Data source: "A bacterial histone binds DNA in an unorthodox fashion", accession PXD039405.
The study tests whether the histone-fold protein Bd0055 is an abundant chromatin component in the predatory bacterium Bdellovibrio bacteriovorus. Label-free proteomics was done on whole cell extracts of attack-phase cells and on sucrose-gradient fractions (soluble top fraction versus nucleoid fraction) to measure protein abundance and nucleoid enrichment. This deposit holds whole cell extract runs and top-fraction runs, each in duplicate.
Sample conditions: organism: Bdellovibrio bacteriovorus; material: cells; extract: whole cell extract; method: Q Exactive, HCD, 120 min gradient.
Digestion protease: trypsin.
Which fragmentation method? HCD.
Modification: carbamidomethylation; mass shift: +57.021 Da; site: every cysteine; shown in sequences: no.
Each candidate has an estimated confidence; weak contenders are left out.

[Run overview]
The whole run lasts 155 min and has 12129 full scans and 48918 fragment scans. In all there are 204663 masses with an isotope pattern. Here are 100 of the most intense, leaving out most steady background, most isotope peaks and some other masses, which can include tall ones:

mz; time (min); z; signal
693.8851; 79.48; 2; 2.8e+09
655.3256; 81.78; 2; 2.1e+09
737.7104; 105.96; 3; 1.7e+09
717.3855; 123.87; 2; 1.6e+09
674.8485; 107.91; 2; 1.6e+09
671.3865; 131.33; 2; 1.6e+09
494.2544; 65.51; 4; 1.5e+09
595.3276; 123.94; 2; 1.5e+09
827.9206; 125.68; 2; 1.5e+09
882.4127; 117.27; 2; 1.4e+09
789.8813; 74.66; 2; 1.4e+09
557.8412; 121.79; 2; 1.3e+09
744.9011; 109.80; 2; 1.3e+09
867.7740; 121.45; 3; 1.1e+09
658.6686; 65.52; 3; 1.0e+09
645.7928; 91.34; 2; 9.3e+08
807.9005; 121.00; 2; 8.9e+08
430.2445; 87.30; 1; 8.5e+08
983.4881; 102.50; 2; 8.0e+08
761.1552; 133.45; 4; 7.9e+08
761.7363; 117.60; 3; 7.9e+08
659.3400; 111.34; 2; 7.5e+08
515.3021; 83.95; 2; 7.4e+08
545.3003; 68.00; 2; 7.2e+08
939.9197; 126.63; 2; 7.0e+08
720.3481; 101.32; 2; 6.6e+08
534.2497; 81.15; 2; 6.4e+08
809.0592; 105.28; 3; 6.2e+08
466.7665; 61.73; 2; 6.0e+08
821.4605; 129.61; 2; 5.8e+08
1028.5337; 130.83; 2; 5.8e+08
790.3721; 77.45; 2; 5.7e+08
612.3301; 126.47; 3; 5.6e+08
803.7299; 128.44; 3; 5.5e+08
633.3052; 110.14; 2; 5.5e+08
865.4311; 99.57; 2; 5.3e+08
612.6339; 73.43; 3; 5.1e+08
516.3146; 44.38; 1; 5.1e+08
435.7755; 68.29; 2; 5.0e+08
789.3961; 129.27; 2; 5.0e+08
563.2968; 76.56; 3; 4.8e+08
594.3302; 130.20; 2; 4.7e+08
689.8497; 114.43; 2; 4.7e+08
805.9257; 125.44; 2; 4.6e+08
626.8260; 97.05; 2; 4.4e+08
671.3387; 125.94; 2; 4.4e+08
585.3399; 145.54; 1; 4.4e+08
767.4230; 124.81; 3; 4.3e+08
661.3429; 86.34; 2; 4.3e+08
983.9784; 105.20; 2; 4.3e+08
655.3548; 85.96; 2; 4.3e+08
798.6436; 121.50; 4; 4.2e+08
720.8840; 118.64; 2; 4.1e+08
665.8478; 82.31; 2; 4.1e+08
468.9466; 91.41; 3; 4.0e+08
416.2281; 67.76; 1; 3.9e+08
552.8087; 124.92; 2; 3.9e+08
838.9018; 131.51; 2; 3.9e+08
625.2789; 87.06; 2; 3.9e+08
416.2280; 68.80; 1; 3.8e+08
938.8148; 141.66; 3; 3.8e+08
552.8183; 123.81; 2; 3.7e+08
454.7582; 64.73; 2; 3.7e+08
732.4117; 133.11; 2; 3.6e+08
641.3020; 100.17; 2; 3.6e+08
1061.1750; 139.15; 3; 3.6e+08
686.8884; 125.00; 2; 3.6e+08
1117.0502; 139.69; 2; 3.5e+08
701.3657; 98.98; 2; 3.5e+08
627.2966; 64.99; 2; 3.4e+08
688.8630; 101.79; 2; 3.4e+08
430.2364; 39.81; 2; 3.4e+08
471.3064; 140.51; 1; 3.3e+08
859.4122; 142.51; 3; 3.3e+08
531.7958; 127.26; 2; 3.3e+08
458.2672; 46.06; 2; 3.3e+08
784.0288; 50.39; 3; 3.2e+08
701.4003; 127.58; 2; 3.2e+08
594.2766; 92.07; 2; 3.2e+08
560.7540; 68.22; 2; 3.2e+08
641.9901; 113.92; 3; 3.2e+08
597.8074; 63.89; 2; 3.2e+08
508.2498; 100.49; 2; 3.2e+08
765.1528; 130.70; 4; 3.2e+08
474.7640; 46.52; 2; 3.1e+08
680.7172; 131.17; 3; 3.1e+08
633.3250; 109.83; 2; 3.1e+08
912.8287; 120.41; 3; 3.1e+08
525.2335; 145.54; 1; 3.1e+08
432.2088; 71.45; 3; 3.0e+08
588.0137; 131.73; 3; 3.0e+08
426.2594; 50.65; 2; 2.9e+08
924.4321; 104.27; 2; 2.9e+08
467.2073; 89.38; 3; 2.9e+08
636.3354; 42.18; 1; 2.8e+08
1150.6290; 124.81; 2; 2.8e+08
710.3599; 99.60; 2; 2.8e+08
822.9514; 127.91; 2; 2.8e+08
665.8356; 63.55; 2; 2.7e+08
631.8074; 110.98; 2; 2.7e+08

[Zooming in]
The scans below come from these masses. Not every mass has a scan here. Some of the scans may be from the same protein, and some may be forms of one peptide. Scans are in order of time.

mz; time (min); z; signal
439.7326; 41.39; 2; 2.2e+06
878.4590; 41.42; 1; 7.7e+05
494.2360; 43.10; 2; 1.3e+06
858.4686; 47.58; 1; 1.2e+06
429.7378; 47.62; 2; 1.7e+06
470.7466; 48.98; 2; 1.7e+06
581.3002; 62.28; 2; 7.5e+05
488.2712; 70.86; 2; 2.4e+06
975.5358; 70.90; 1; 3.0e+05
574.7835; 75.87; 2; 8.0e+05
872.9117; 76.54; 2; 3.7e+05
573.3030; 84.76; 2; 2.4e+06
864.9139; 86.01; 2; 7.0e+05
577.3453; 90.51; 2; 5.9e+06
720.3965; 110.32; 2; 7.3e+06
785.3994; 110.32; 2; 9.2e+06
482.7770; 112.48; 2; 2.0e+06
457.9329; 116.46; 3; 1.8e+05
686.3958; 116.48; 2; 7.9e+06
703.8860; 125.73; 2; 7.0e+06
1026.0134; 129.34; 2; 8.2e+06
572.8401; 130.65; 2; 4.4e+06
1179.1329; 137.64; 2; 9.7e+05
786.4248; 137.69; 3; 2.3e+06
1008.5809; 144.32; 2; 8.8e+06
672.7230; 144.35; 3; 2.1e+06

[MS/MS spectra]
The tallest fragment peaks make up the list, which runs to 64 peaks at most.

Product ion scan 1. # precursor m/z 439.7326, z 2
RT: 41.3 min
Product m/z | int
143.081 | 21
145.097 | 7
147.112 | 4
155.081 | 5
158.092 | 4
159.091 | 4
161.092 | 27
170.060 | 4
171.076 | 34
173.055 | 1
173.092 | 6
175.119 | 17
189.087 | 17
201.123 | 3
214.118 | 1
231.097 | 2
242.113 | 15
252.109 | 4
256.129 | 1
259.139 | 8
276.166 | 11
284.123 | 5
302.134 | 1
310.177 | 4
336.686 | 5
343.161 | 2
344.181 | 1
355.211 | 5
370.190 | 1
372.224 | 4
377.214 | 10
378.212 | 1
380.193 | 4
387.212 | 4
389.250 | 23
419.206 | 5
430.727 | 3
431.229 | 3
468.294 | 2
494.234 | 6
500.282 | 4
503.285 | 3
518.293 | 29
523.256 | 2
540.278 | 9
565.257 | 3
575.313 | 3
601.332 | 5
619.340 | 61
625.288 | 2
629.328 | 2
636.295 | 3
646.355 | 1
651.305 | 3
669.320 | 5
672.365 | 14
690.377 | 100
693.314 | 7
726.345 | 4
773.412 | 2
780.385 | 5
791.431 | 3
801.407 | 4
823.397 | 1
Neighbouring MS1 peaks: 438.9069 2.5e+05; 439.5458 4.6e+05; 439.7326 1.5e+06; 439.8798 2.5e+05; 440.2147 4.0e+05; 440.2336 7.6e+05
Peak annotations: 175.119 -> y1, 276.166 -> y2, 389.250 -> y3, 518.293 -> y4, 619.340 -> y5, 310.177 -> y5^2+, 690.377 -> y6, 791.431 -> y7, 189.087 -> b2, 158.092 -> y1-NH3, 259.139 -> y2-NH3, 372.224 -> y3-NH3, 500.282 -> y4-H2O, 601.332 -> y5-H2O, 672.365 -> y6-H2O, 336.686 -> y6-H2O^2+, 773.412 -> y7-H2O, 387.212 -> y7-H2O^2+, 171.076 -> b2-H2O, 242.113 -> b3-H2O, 343.161 -> b4-H2O, 161.092 -> a2, 430.727 -> p-H2O^2+, 145.097 -> int. TA-CO, 155.081 -> int. TA-H2O, 173.092 -> int. TA, 231.097 -> int. TE, 284.123 -> int. ATE-H2O, 302.134 -> int. ATE, 344.181 -> int. TEL, 431.229 -> p-H2O^2+ M+1
Proposed peptide: STATELTR
Match probability: 99%
Not ruled out: none
Source protein: CheW2 protein (cheW2, Q6MJF0)
Another precursor seems to contribute: LEHNPGEYTTR/3 at m/z 439.55, with 377.214 -> y3, 380.193 -> b3, 494.234 -> b4, 540.278 -> y4, 669.320 -> y5, 726.345 -> y6, 823.397 -> y7

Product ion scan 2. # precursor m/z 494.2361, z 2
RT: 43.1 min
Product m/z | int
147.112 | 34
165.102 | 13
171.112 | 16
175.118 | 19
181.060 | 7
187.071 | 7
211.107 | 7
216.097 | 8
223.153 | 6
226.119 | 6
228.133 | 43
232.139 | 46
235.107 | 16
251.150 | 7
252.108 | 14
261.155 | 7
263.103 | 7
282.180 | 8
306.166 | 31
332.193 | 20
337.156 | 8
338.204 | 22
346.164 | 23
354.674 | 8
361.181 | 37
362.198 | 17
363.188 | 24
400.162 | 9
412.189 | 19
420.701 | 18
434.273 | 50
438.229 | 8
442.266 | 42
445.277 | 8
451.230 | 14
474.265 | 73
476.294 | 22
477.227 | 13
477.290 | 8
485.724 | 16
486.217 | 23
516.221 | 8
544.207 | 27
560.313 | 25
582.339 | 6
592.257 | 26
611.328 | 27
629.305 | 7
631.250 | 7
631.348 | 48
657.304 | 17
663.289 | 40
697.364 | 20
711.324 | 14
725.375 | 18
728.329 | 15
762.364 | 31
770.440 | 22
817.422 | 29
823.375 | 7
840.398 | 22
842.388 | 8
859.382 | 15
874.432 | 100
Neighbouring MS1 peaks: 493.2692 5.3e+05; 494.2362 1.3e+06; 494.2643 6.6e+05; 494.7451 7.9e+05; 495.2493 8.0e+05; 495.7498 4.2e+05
Peak annotations: 175.118 -> y1, 232.139 -> y2, 361.181 -> y3, 474.265 -> y4, 611.328 -> y5, 306.166 -> y5^2+, 725.375 -> y6, 363.188 -> y6^2+, 840.398 -> y7, 420.701 -> y7^2+, 263.103 -> b2, 354.674 -> y6-NH3^2+, 823.375 -> y7-NH3, 412.189 -> y7-NH3^2+, 235.107 -> a2, 485.724 -> p-NH3^2+
Proposed peptide: FDNHLEGR
Match probability: 99%
Not ruled out: none
Source protein: CheW2 protein (cheW2, Q6MJF0)

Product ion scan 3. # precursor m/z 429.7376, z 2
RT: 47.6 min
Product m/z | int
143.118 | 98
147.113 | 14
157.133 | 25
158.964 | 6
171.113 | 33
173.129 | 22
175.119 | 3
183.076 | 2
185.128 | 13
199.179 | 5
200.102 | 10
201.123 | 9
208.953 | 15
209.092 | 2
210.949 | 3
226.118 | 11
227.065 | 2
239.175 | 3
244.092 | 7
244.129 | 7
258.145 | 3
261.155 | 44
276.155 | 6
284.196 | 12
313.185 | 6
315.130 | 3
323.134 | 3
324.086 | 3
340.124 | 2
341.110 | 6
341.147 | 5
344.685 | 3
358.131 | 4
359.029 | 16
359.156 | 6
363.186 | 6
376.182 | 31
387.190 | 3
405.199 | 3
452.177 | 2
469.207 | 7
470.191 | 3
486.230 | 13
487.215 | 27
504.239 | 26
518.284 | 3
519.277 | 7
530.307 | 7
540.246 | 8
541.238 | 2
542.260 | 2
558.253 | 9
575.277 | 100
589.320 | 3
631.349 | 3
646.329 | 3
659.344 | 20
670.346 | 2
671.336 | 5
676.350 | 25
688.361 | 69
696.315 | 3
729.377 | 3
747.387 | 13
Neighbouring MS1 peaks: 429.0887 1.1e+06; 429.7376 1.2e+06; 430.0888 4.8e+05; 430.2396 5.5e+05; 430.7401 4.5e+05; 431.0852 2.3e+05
Peak annotations: 147.113 -> y1, 261.155 -> y2, 376.182 -> y3, 504.239 -> y4, 575.277 -> y5, 688.361 -> y6, 344.685 -> y6^2+, 171.113 -> b2, 284.196 -> b3, 244.129 -> y2-NH3, 359.156 -> y3-NH3, 486.230 -> y4-H2O, 487.215 -> y4-NH3, 558.253 -> y5-NH3, 670.346 -> y6-H2O, 671.336 -> y6-NH3, 143.118 -> a2, 157.133 -> int. LA-CO, 185.128 -> int. LA, 200.102 -> int. AQ, 244.092 -> int. QD, 313.185 -> int. LAQ, 315.130 -> int. AQD
Proposed peptide: GLLAQDNK
Match probability: 99%
Not ruled out: none
Source protein: CheW2 protein (cheW2, Q6MJF0)

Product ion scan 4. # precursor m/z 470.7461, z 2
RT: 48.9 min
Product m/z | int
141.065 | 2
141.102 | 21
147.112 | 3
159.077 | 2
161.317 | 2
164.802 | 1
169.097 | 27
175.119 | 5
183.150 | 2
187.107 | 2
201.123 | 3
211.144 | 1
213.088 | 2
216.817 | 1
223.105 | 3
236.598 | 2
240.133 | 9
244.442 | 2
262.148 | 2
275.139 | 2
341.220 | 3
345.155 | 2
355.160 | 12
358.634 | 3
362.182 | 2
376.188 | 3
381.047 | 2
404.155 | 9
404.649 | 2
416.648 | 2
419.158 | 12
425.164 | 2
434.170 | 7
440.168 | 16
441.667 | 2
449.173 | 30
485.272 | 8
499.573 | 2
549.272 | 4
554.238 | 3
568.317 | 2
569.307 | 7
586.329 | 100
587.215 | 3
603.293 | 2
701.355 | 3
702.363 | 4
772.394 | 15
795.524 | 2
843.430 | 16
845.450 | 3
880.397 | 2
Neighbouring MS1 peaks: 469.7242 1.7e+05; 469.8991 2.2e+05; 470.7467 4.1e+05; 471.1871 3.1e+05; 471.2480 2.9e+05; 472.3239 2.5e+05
Peak annotations: 175.119 -> y1, 262.148 -> y2, 586.329 -> y5, 701.355 -> y6, 772.394 -> y7, 843.430 -> y8, 169.097 -> b2, 240.133 -> b3, 355.160 -> b4, 568.317 -> y5-H2O, 569.307 -> y5-NH3, 141.102 -> a2, 183.150 -> int. PL-CO, 211.144 -> int. PL, 213.088 -> int. DP
Proposed peptide: PAADPLNSR
Match probability: 99%
Not ruled out: none
Source protein: CheW2 protein (cheW2, Q6MJF0)

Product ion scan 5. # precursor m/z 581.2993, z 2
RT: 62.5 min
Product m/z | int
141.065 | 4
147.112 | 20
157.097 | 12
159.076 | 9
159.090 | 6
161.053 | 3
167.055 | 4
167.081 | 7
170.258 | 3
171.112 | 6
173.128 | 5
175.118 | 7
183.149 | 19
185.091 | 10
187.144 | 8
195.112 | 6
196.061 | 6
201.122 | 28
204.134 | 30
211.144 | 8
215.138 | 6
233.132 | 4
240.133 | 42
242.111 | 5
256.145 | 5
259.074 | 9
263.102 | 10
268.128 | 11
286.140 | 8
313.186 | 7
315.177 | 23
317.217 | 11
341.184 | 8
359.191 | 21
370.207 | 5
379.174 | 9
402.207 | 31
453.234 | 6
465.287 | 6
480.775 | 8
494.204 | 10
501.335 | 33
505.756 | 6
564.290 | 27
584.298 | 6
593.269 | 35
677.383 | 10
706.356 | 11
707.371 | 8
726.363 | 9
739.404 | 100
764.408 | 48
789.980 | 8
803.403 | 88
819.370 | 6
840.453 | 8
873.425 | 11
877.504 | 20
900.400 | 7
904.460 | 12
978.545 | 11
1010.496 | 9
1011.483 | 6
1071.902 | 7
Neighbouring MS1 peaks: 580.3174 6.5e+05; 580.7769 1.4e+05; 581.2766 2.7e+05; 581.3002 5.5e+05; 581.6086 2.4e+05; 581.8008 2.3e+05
Peak annotations: 175.118 -> y1, 379.174 -> y3, 494.204 -> y4, 593.269 -> y5, 706.356 -> y6, 803.403 -> y7, 402.207 -> y7^2+, 904.460 -> y8, 159.076 -> b2, 359.191 -> b4, 315.177 -> y3-CH4SO, 739.404 -> y7-CH4SO, 370.207 -> y7-CH4SO^2+, 840.453 -> y8-CH4SO, 141.065 -> b2-H2O, 240.133 -> b3-H2O, 341.184 -> b4-H2O
Proposed peptide: GTVTPIVDM[+15.9949]GR
Match probability: 99%
Not ruled out: none
Source protein: CheW2 protein (cheW2, Q6MJF0)
Another precursor seems to contribute: SPTISITSGTAK/2 at m/z 581.82, with 147.112 -> y1, 185.091 -> b2, 286.140 -> b3, 677.383 -> y7, 764.408 -> y8, 978.545 -> y10

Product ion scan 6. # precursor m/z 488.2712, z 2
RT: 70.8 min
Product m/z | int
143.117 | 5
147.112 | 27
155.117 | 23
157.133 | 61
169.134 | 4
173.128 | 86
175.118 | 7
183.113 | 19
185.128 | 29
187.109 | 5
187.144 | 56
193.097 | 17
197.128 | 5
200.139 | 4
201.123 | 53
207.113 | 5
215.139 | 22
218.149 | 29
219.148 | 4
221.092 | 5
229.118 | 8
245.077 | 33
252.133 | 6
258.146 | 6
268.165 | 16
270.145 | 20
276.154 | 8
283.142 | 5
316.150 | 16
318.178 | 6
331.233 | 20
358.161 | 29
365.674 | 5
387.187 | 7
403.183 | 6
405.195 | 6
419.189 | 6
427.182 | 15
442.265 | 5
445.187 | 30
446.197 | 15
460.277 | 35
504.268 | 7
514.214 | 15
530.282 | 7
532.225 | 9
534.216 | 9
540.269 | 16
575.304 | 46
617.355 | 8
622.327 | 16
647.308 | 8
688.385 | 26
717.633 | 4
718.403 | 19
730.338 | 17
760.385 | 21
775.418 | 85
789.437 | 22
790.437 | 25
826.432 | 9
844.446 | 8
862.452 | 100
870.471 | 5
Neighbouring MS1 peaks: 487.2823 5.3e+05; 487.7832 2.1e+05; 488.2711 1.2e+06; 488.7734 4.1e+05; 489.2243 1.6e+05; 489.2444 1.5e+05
Peak annotations: 147.112 -> y1, 218.149 -> y2, 331.233 -> y3, 460.277 -> y4, 575.304 -> y5, 688.385 -> y6, 775.418 -> y7, 862.452 -> y8, 201.123 -> b2, 200.139 -> y2-H2O, 442.265 -> y4-H2O, 844.446 -> y8-H2O, 183.113 -> b2-H2O, 270.145 -> b3-H2O, 173.128 -> a2, 157.133 -> int. IA-CO, 185.128 -> int. IA, 229.118 -> int. ID, 245.077 -> int. DE, 316.150 -> int. SID, 358.161 -> int. IDE, 403.183 -> int. SSID
Proposed peptide: LSSIDEIAK
Match probability: 99%
Not ruled out: none
Source protein: CheW2 protein (cheW2, Q6MJF0)

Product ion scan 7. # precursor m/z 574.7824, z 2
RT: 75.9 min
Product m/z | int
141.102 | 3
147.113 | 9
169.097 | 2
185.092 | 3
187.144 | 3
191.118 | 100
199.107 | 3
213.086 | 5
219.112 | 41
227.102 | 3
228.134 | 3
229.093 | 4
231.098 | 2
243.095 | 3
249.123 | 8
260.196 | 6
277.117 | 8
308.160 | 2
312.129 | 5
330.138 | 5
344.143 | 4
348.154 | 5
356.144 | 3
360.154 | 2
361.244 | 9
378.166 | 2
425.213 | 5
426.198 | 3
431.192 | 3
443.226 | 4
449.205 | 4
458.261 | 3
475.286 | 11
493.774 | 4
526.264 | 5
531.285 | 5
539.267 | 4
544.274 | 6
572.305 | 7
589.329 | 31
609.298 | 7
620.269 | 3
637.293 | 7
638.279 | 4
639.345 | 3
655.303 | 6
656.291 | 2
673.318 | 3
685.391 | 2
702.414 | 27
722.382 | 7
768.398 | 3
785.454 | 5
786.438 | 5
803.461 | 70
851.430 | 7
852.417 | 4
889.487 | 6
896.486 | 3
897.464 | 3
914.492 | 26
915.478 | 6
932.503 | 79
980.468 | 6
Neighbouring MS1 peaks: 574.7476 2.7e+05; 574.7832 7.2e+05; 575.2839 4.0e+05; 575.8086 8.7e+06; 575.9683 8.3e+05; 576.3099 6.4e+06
Peak annotations: 609.298 -> y5, 722.382 -> y6, 851.430 -> y7, 980.468 -> y8, 539.267 -> y9^2+, 169.097 -> b2, 141.102 -> a2
Proposed peptide: APEELGFTER
Match probability: 90%
Not ruled out: none
Source protein: Lipoprotein (Bd1400, Q6MN61)

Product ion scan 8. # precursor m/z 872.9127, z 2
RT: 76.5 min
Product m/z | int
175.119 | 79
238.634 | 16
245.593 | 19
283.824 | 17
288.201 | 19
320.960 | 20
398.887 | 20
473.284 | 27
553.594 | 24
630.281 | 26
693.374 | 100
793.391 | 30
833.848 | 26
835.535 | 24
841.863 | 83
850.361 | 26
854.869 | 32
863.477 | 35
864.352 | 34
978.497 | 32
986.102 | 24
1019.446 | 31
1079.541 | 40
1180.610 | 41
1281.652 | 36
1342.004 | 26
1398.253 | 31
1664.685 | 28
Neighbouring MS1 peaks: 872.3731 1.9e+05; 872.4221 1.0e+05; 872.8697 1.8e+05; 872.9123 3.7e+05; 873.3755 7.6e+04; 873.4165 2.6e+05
Peak annotations: 175.119 -> y1, 288.201 -> y2, 473.284 -> y4, 693.374 -> y6, 863.477 -> y8, 978.497 -> y9, 1079.541 -> y10, 1180.610 -> y11, 1281.652 -> y12, 864.352 -> b9-H2O
Proposed peptide: GM[+15.9949]TGTTTTDGLGYGQIR
Match probability: 99%
Not ruled out: none
Source protein: Lipoprotein (Bd1400, Q6MN61)

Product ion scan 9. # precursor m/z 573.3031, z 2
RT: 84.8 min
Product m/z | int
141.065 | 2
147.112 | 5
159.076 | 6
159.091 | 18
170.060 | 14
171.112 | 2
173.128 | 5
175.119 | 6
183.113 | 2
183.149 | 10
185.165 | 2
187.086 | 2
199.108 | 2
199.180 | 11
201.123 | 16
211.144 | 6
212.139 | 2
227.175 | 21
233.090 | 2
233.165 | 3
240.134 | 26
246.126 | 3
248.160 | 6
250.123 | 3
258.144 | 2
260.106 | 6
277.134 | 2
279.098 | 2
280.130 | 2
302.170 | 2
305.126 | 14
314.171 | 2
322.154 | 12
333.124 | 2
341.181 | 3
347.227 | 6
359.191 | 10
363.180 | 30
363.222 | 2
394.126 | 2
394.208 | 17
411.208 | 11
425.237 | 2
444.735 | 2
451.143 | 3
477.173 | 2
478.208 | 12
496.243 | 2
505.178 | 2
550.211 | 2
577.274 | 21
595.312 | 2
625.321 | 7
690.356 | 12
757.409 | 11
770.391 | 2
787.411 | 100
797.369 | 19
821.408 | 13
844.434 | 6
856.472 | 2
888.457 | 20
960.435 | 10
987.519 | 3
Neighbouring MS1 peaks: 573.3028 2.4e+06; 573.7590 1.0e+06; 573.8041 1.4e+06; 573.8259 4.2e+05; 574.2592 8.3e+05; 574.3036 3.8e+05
Against scan 5, this peptide measures about 15.99 Da lighter. Shared peaks include that scan's b2, b4 and y1. Shifted by that mass: that scan's y3 to 363.180, y4 to 478.208, y5 to 577.274, y6 to 690.356, y7 to 787.411.
Peak annotations: 175.119 -> y1, 363.180 -> y3, 478.208 -> y4, 577.274 -> y5, 690.356 -> y6, 787.411 -> y7, 394.208 -> y7^2+, 888.457 -> y8, 444.735 -> y8^2+, 987.519 -> y9, 159.076 -> b2, 258.144 -> b3, 359.191 -> b4, 770.391 -> y7-NH3, 141.065 -> b2-H2O, 240.134 -> b3-H2O, 341.181 -> b4-H2O, 171.112 -> int. TP-CO, 173.128 -> int. TV-CO, 183.113 -> int. TV-H2O, 183.149 -> int. PI-CO, 199.108 -> int. TP, 201.123 -> int. TV, 211.144 -> int. PI, 302.170 -> int. TVT, 425.237 -> int. PIVD
Proposed peptide: GTVTPIVDMGR
Match probability: 99%
Not ruled out: none
Source protein: CheW2 protein (cheW2, Q6MJF0)

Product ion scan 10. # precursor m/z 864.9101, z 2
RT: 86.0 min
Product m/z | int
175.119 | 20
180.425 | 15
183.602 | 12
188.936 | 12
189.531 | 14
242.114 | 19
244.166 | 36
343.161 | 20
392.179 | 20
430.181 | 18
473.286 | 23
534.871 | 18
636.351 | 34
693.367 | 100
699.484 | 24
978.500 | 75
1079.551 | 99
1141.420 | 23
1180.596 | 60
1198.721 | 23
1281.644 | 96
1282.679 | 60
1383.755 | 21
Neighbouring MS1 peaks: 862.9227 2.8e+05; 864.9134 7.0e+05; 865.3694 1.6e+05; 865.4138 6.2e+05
Compared with scan 8, the neutral mass is about 16.01 Da lighter. Shared peaks include scan 8's y1, y4, y6, y9, y10, y11 and y12.
Peak annotations: 175.119 -> y1, 473.286 -> y4, 636.351 -> y5, 693.367 -> y6, 978.500 -> y9, 1079.551 -> y10, 1180.596 -> y11, 1281.644 -> y12, 343.161 -> int. DGLG
Proposed peptide: GMTGTTTTDGLGYGQIR
Match probability: 90%
Not ruled out: none
Source protein: Lipoprotein (Bd1400, Q6MN61)

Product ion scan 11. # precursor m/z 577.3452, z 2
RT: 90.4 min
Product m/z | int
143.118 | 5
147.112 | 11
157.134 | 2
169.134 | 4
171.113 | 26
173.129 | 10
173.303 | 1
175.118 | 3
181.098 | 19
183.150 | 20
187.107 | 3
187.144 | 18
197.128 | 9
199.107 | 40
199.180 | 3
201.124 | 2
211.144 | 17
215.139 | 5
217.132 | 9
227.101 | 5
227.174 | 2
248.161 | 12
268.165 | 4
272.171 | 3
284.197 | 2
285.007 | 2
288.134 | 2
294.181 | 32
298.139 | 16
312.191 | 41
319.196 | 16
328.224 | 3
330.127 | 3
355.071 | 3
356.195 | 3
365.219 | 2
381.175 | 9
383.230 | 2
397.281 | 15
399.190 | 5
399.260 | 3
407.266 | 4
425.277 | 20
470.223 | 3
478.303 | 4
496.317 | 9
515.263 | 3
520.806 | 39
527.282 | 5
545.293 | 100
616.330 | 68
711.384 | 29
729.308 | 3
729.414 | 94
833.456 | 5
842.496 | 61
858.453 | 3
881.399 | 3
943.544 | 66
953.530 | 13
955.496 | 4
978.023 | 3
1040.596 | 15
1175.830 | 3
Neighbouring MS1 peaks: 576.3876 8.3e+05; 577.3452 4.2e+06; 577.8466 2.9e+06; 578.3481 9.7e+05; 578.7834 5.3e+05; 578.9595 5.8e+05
Peak annotations: 147.112 -> y1, 248.161 -> y2, 319.196 -> y3, 545.293 -> y5, 616.330 -> y6, 729.414 -> y7, 842.496 -> y8, 943.544 -> y9, 1040.596 -> y10, 520.806 -> y10^2+, 211.144 -> b2, 312.191 -> b3, 425.277 -> b4, 527.282 -> y5-H2O, 294.181 -> b3-H2O, 407.266 -> b4-H2O, 183.150 -> a2, 284.197 -> a3, 397.281 -> a4, 171.113 -> int. PT-CO, 181.098 -> int. PT-H2O, 187.144 -> int. TI-CO, 197.128 -> int. TI-H2O, 199.107 -> int. PT, 199.180 -> int. IL-CO, 215.139 -> int. TI, 227.101 -> int. PE, 227.174 -> int. IL, 298.139 -> int. APE, 328.224 -> int. TIL, 399.190 -> int. PEAT, 399.260 -> int. TILA
Proposed peptide: IPTILAPEATK
Match probability: 99%
Not ruled out: none
Source protein: CheW2 protein (cheW2, Q6MJF0)

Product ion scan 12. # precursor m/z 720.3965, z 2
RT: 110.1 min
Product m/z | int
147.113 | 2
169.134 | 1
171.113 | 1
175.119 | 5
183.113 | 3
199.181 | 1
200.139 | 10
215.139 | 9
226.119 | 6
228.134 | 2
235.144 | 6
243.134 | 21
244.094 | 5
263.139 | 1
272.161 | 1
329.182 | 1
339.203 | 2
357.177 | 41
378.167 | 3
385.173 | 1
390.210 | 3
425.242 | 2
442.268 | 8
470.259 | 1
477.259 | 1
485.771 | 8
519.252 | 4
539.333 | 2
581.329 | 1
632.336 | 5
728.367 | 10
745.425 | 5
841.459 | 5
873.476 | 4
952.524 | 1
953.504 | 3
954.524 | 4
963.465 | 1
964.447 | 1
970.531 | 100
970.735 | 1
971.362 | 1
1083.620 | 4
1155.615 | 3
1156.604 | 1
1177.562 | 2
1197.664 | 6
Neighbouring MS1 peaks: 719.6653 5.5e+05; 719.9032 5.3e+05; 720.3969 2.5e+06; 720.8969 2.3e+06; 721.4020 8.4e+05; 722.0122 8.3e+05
Peak annotations: 175.119 -> y1, 390.210 -> y3, 519.252 -> y4, 632.336 -> y5, 745.425 -> y6, 873.476 -> y7, 970.531 -> y8, 485.771 -> y8^2+, 1083.620 -> y9, 1197.664 -> y10, 243.134 -> b2, 357.177 -> b3, 470.259 -> b4, 952.524 -> y8-H2O, 953.504 -> y8-NH3, 477.259 -> y8-NH3^2+, 215.139 -> a2, 329.182 -> a3, 442.268 -> a4, 200.139 -> int. NI-CO, 226.119 -> int. PQ, 228.134 -> int. NI, 244.094 -> int. EN, 339.203 -> int. IPQ, 581.329 -> int. PQILE
Proposed peptide: IENIPQILEQSR
Match probability: 99%
Not ruled out: none
Source protein: CheW2 protein (cheW2, Q6MJF0)

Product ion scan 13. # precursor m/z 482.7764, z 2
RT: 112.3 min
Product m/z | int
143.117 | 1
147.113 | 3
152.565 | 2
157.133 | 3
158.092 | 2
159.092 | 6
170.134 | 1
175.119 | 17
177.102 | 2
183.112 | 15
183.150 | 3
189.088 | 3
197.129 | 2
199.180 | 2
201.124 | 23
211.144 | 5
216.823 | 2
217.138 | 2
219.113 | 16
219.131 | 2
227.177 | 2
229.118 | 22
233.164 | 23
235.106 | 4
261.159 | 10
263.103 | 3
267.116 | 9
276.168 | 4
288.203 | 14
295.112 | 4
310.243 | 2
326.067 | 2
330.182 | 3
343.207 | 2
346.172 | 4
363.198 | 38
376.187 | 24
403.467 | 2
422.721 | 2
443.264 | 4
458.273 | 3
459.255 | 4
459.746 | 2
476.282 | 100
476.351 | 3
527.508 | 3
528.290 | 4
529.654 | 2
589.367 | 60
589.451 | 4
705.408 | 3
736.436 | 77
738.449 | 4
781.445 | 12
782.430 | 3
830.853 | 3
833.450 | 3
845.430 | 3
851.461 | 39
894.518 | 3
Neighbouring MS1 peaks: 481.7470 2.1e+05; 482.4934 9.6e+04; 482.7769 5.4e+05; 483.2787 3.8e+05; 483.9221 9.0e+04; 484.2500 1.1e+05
Peak annotations: 175.119 -> y1, 276.168 -> y2, 363.198 -> y3, 476.282 -> y4, 589.367 -> y5, 736.436 -> y6, 851.461 -> y7, 229.118 -> b2, 376.187 -> b3, 158.092 -> y1-NH3, 346.172 -> y3-NH3, 458.273 -> y4-H2O, 459.255 -> y4-NH3, 833.450 -> y7-H2O, 201.124 -> a2, 189.088 -> int. ST, 199.180 -> int. LL-CO, 227.177 -> int. LL, 233.164 -> int. FL-CO, 235.106 -> int. DF-CO, 261.159 -> int. FL, 263.103 -> int. DF
Proposed peptide: LDFLLSTR
Match probability: 99%
Not ruled out: none
Source protein: CheW2 protein (cheW2, Q6MJF0)

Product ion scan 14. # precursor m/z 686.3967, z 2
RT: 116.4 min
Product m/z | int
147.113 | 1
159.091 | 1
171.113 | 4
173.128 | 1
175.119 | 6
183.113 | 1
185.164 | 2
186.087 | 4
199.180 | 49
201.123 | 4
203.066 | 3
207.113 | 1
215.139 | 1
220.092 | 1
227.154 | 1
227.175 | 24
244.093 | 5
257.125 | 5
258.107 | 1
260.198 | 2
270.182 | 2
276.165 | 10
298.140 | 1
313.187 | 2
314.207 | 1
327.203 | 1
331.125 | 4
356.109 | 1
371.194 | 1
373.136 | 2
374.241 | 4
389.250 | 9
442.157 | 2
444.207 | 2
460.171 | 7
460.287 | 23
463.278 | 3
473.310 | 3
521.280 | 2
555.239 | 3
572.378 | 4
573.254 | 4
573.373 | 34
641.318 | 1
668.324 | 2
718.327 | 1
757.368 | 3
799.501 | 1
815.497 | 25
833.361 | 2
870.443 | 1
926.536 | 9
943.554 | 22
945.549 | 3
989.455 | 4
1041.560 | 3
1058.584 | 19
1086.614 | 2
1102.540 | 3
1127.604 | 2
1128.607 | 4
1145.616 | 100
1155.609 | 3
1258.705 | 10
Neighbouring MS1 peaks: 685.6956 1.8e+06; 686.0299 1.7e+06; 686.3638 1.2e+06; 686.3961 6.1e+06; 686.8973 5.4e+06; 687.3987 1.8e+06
Peak annotations: 175.119 -> y1, 276.165 -> y2, 389.250 -> y3, 460.287 -> y4, 573.373 -> y5, 815.497 -> y7, 943.554 -> y8, 1058.584 -> y9, 1145.616 -> y10, 1258.705 -> y11, 227.175 -> b2, 314.207 -> b3, 926.536 -> y8-NH3, 463.278 -> y8-H2O^2+, 1041.560 -> y9-NH3, 521.280 -> y9-NH3^2+, 1127.604 -> y10-H2O, 668.324 -> b6-H2O, 199.180 -> a2, 173.128 -> int. LS-CO, 183.113 -> int. LS-H2O, 201.123 -> int. LS, 203.066 -> int. SD, 215.139 -> int. IT, 244.093 -> int. DQ, 258.107 -> int. QE, 331.125 -> int. SDQ, 371.194 -> int. QEI, 373.136 -> int. DQE, 444.207 -> int. LSDQ
Proposed peptide: ILSDQEILAITR
Match probability: 99%
Not ruled out: none
Source protein: CheW2 protein (cheW2, Q6MJF0)
Another precursor seems to contribute: GQAVVNGDEVSAENIVVNLK/3 at m/z 685.70, with 147.113 -> y1, 186.087 -> b2, 257.125 -> b3, 260.198 -> y2, 374.241 -> y3, 473.310 -> y4, 572.378 -> y5, 799.501 -> y7, 1086.614 -> y10

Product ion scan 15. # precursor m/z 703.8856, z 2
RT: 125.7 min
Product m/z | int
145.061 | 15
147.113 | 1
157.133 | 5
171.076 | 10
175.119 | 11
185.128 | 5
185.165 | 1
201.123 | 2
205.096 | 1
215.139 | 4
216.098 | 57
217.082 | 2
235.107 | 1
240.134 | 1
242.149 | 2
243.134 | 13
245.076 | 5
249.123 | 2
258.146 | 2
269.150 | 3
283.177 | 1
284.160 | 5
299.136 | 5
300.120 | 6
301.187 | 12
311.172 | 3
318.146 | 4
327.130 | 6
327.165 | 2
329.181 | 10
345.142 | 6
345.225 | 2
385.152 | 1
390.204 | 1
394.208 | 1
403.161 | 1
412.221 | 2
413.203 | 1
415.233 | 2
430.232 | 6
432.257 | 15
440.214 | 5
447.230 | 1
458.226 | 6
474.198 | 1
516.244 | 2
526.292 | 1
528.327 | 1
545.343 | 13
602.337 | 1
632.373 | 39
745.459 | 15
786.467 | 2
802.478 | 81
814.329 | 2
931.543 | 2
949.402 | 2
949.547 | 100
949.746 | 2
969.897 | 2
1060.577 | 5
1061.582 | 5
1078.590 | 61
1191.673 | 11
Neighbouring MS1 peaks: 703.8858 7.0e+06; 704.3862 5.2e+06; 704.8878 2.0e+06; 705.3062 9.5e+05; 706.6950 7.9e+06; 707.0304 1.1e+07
Peak annotations: 175.119 -> y1, 345.225 -> y3, 432.257 -> y4, 545.343 -> y5, 632.373 -> y6, 745.459 -> y7, 802.478 -> y8, 949.547 -> y9, 1078.590 -> y10, 1191.673 -> y11, 145.061 -> b2, 216.098 -> b3, 329.181 -> b4, 458.226 -> b5, 415.233 -> y4-NH3, 931.543 -> y9-H2O, 1060.577 -> y10-H2O, 311.172 -> b4-H2O, 440.214 -> b5-H2O, 301.187 -> a4, 430.232 -> a5, 157.133 -> int. AL-CO, 185.128 -> int. AL, 201.123 -> int. LS, 205.096 -> int. FG, 215.139 -> int. LE-CO, 240.134 -> int. GLS-H2O, 242.149 -> int. GAL, 243.134 -> int. LE, 258.146 -> int. GLS, 390.204 -> int. LEF, 1061.582 -> y10-H2O M+1
Proposed peptide: SGALEFGLSISGIR
Match probability: 99%
Not ruled out: none
Source protein: CheW2 protein (cheW2, Q6MJF0)

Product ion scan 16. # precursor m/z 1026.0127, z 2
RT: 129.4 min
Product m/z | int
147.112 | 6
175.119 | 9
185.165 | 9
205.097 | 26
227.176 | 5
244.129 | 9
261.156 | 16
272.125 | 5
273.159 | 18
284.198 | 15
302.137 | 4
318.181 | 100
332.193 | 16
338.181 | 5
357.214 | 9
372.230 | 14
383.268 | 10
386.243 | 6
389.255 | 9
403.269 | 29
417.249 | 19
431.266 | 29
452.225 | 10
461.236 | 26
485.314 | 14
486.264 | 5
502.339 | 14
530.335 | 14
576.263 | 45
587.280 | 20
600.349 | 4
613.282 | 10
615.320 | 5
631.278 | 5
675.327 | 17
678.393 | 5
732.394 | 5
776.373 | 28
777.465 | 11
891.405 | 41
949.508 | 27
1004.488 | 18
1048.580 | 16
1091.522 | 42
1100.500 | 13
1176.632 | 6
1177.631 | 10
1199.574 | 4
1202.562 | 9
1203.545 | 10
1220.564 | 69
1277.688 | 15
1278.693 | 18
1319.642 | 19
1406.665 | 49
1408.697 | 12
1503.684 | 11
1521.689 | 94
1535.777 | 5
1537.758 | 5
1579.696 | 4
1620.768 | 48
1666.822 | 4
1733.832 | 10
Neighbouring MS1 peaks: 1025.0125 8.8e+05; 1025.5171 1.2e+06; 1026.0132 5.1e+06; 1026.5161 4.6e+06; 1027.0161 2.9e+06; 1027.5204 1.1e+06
Peak annotations: 147.112 -> y1, 261.156 -> y2, 332.193 -> y3, 461.236 -> y4, 576.263 -> y5, 675.327 -> y6, 776.373 -> y7, 891.405 -> y8, 1004.488 -> y9, 1091.522 -> y10, 1220.564 -> y11, 1319.642 -> y12, 1406.665 -> y13, 1521.689 -> y14, 1620.768 -> y15, 1733.832 -> y16, 205.097 -> b2, 318.181 -> b3, 431.266 -> b4, 530.335 -> b5, 732.394 -> b7, 244.129 -> y2-NH3, 1202.562 -> y11-H2O, 1203.545 -> y11-NH3, 1503.684 -> y14-H2O, 403.269 -> a4, 502.339 -> a5, 227.176 -> int. LL, 284.198 -> int. GLL, 302.137 -> int. VDS, 383.268 -> int. GLLV
Proposed peptide: FGLLVDSVESIDTVDEANK
Match probability: 99%
Not ruled out: none
Source protein: CheW2 protein (cheW2, Q6MJF0)

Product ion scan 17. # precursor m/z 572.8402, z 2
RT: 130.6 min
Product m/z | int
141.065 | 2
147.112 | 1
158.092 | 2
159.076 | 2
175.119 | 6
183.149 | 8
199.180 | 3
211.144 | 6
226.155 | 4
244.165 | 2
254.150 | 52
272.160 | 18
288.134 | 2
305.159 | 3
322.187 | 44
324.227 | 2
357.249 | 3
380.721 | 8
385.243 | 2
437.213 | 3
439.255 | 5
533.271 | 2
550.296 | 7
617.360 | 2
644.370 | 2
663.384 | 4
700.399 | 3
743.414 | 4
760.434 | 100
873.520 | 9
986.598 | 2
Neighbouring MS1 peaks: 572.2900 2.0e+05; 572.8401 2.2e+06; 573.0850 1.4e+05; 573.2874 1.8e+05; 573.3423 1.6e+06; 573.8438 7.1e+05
Peak annotations: 175.119 -> y1, 322.187 -> y2, 437.213 -> y3, 550.296 -> y4, 663.384 -> y5, 760.434 -> y6, 380.721 -> y6^2+, 873.520 -> y7, 986.598 -> y8, 159.076 -> b2, 272.160 -> b3, 385.243 -> b4, 158.092 -> y1-NH3, 305.159 -> y2-NH3, 533.271 -> y4-NH3, 743.414 -> y6-NH3, 141.065 -> b2-H2O, 254.150 -> b3-H2O, 244.165 -> a3, 357.249 -> a4, 183.149 -> int. IP-CO, 211.144 -> int. IP, 324.227 -> int. IIP, 439.255 -> int. PILD
Proposed peptide: GTIIPILDFR
Match probability: 99%
Not ruled out: none
Source protein: CheW2 protein (cheW2, Q6MJF0)

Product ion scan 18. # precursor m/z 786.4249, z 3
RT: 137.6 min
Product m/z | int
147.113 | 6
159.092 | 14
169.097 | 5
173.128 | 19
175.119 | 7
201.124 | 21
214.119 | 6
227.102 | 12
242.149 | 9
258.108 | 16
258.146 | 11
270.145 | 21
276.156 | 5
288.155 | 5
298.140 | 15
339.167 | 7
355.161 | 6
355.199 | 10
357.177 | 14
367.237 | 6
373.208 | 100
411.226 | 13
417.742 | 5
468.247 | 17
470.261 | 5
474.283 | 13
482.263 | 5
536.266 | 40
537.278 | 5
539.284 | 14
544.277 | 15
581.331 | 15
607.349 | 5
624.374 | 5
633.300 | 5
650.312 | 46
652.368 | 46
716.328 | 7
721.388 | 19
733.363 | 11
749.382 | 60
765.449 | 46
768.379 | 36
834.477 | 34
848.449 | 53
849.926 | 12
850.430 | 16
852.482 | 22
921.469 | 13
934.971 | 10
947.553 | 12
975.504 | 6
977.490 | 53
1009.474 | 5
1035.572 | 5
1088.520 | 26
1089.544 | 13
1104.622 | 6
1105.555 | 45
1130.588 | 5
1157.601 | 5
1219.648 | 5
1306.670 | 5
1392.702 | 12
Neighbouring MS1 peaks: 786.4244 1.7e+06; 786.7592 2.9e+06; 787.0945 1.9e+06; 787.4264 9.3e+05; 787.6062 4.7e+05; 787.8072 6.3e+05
Peak annotations: 147.113 -> y1, 276.156 -> y2, 373.208 -> y3, 536.266 -> y4, 650.312 -> y5, 749.382 -> y6, 848.449 -> y7, 977.490 -> y8, 1105.555 -> y9, 1392.702 -> y12, 468.247 -> b5, 581.331 -> b6, 652.368 -> b7, 765.449 -> b8, 852.482 -> b9, 258.146 -> y2-H2O, 355.199 -> y3-H2O, 1088.520 -> y9-NH3, 544.277 -> y9-H2O^2+, 834.477 -> b9-H2O, 947.553 -> b10-H2O, 624.374 -> a7, 169.097 -> int. PA, 173.128 -> int. IS-CO, 201.124 -> int. IS, 214.119 -> int. VN, 227.102 -> int. PE, 242.149 -> int. LQ, 258.108 -> int. QE, 270.145 -> int. SIS-H2O, 288.155 -> int. SIS, 298.140 -> int. PAE, 339.167 -> int. QEV-H2O, 355.161 -> int. GPAE, 357.177 -> int. QEV, 411.226 -> int. PAEL, 470.261 -> int. LQEV, 482.263 -> int. PAELA
Proposed peptide: LGPAELAISISSLQEVVNYPEK
Match probability: 99%
Not ruled out: none
Source protein: CheW2 protein (cheW2, Q6MJF0)

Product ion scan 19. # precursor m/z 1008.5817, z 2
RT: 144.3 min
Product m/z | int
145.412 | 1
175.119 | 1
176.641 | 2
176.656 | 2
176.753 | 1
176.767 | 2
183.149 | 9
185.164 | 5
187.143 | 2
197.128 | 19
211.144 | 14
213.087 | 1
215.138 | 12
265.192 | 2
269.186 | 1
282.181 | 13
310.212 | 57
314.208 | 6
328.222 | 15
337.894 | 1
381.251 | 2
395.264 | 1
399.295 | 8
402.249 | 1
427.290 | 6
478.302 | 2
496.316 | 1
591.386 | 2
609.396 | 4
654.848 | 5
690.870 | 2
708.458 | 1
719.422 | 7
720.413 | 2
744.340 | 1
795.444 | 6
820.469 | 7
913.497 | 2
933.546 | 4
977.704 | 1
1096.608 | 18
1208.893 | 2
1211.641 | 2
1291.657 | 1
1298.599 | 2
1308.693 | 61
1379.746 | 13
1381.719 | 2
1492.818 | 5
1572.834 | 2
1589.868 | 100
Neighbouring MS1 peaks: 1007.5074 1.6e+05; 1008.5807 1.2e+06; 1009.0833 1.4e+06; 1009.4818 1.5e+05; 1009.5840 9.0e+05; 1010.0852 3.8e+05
Peak annotations: 175.119 -> y1, 402.249 -> y3, 719.422 -> y6, 820.469 -> y7, 933.546 -> y8, 1096.608 -> y9, 1211.641 -> y10, 1308.693 -> y11, 654.848 -> y11^2+, 1379.746 -> y12, 1492.818 -> y13, 1589.868 -> y14, 795.444 -> y14^2+, 215.138 -> b2, 328.222 -> b3, 427.290 -> b4, 708.458 -> b7, 1291.657 -> y11-NH3, 1572.834 -> y14-NH3, 197.128 -> b2-H2O, 310.212 -> b3-H2O, 187.143 -> a2, 399.295 -> a4, 183.149 -> int. PL-CO, 211.144 -> int. PL, 213.087 -> int. PD, 282.181 -> int. PLA, 314.208 -> int. TLV, 381.251 -> int. VPLA
Proposed peptide: ITLVPLAPDYLTGLFNLR
Match probability: 99%
Not ruled out: none
Source protein: CheW2 protein (cheW2, Q6MJF0)

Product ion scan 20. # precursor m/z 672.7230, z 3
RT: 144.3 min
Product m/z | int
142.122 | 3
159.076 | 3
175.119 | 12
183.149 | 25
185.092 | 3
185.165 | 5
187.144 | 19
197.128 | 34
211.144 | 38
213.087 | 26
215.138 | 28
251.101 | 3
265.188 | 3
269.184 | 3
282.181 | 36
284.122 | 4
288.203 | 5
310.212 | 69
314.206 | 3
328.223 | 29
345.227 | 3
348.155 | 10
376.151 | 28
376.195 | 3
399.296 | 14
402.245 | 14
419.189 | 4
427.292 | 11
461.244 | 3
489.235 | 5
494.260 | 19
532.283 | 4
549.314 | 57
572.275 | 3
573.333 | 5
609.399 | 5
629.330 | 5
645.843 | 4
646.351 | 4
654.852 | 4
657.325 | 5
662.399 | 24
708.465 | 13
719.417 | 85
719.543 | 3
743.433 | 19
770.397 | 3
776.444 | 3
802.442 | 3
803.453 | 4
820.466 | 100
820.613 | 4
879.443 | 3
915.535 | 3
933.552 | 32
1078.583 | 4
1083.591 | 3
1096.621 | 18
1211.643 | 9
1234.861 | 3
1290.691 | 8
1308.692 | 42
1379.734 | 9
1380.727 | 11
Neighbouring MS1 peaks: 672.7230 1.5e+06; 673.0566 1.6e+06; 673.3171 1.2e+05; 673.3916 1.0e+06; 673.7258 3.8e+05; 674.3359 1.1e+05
Same neutral mass as scan 19, at another charge and at about the same time. The peaks in common include that scan's y6, y7, y8, y9, y10, y11, y11^2+ and y12.
Peak annotations: 175.119 -> y1, 288.203 -> y2, 402.245 -> y3, 549.314 -> y4, 662.399 -> y5, 719.417 -> y6, 820.466 -> y7, 933.552 -> y8, 1096.621 -> y9, 1211.643 -> y10, 1308.692 -> y11, 654.852 -> y11^2+, 1379.734 -> y12, 215.138 -> b2, 328.223 -> b3, 427.292 -> b4, 708.465 -> b7, 532.283 -> y4-NH3, 915.535 -> y8-H2O, 1290.691 -> y11-H2O, 645.843 -> y11-H2O^2+, 197.128 -> b2-H2O, 310.212 -> b3-H2O, 187.144 -> a2, 399.296 -> a4, 159.076 -> int. TG, 183.149 -> int. PL-CO, 185.092 -> int. PD-CO, 211.144 -> int. PL, 213.087 -> int. PD, 282.181 -> int. PLA, 284.122 -> int. APD, 314.206 -> int. TLV, 376.151 -> int. PDY, 489.235 -> int. PDYL, 494.260 -> int. PLAPD, 657.325 -> int. PLAPDY, 646.351 -> y11-H2O^2+ M+1, 1380.727 -> y12 M+1
Proposed peptide: ITLVPLAPDYLTGLFNLR
Match probability: 99%
Not ruled out: none
Source protein: CheW2 protein (cheW2, Q6MJF0)

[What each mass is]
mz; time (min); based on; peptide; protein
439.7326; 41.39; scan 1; STATELTR; cheW2
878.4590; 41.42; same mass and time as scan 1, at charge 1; STATELTR; cheW2
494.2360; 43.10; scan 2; FDNHLEGR; cheW2
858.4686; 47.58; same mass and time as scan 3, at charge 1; GLLAQDNK; cheW2
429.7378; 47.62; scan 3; GLLAQDNK; cheW2
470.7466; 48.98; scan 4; PAADPLNSR; cheW2
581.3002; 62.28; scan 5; GTVTPIVDM[+15.9949]GR; cheW2
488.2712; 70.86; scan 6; LSSIDEIAK; cheW2
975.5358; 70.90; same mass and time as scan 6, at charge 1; LSSIDEIAK; cheW2
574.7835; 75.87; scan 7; APEELGFTER; Lipoprotein (Q6MN61)
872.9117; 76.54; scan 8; GM[+15.9949]TGTTTTDGLGYGQIR; Lipoprotein (Q6MN61)
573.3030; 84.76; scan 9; GTVTPIVDMGR; cheW2
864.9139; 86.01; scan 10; GMTGTTTTDGLGYGQIR; Lipoprotein (Q6MN61)
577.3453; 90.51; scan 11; IPTILAPEATK; cheW2
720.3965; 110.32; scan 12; IENIPQILEQSR; cheW2
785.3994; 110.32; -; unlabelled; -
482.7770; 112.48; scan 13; LDFLLSTR; cheW2
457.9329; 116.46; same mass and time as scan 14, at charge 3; ILSDQEILAITR; cheW2
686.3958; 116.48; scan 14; ILSDQEILAITR; cheW2
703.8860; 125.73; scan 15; SGALEFGLSISGIR; cheW2
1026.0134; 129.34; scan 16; FGLLVDSVESIDTVDEANK; cheW2
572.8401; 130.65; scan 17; GTIIPILDFR; cheW2
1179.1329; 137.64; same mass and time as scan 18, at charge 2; LGPAELAISISSLQEVVNYPEK; cheW2
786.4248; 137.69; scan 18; LGPAELAISISSLQEVVNYPEK; cheW2
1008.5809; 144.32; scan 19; ITLVPLAPDYLTGLFNLR; cheW2
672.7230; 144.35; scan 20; ITLVPLAPDYLTGLFNLR; cheW2

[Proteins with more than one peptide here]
- Scans 1, 2, 3, 4, 5, 6, 9, 11, 12, 13, 14, 15, 16, 17, 18, 19 and 20: 15 peptides of CheW2 protein (cheW2, Q6MJF0). These scans cover residues 15-65, 111-118, 146-165, 178-191, 217-226, 288-295, 306-317, 347-363, 402-410, 421-439 and 442-452 of its 491 residues.
- Scans 7, 8 and 10: 2 peptides of Lipoprotein (Bd1400, Q6MN61). These scans cover residues 53-62 and 123-139 of its 179 residues.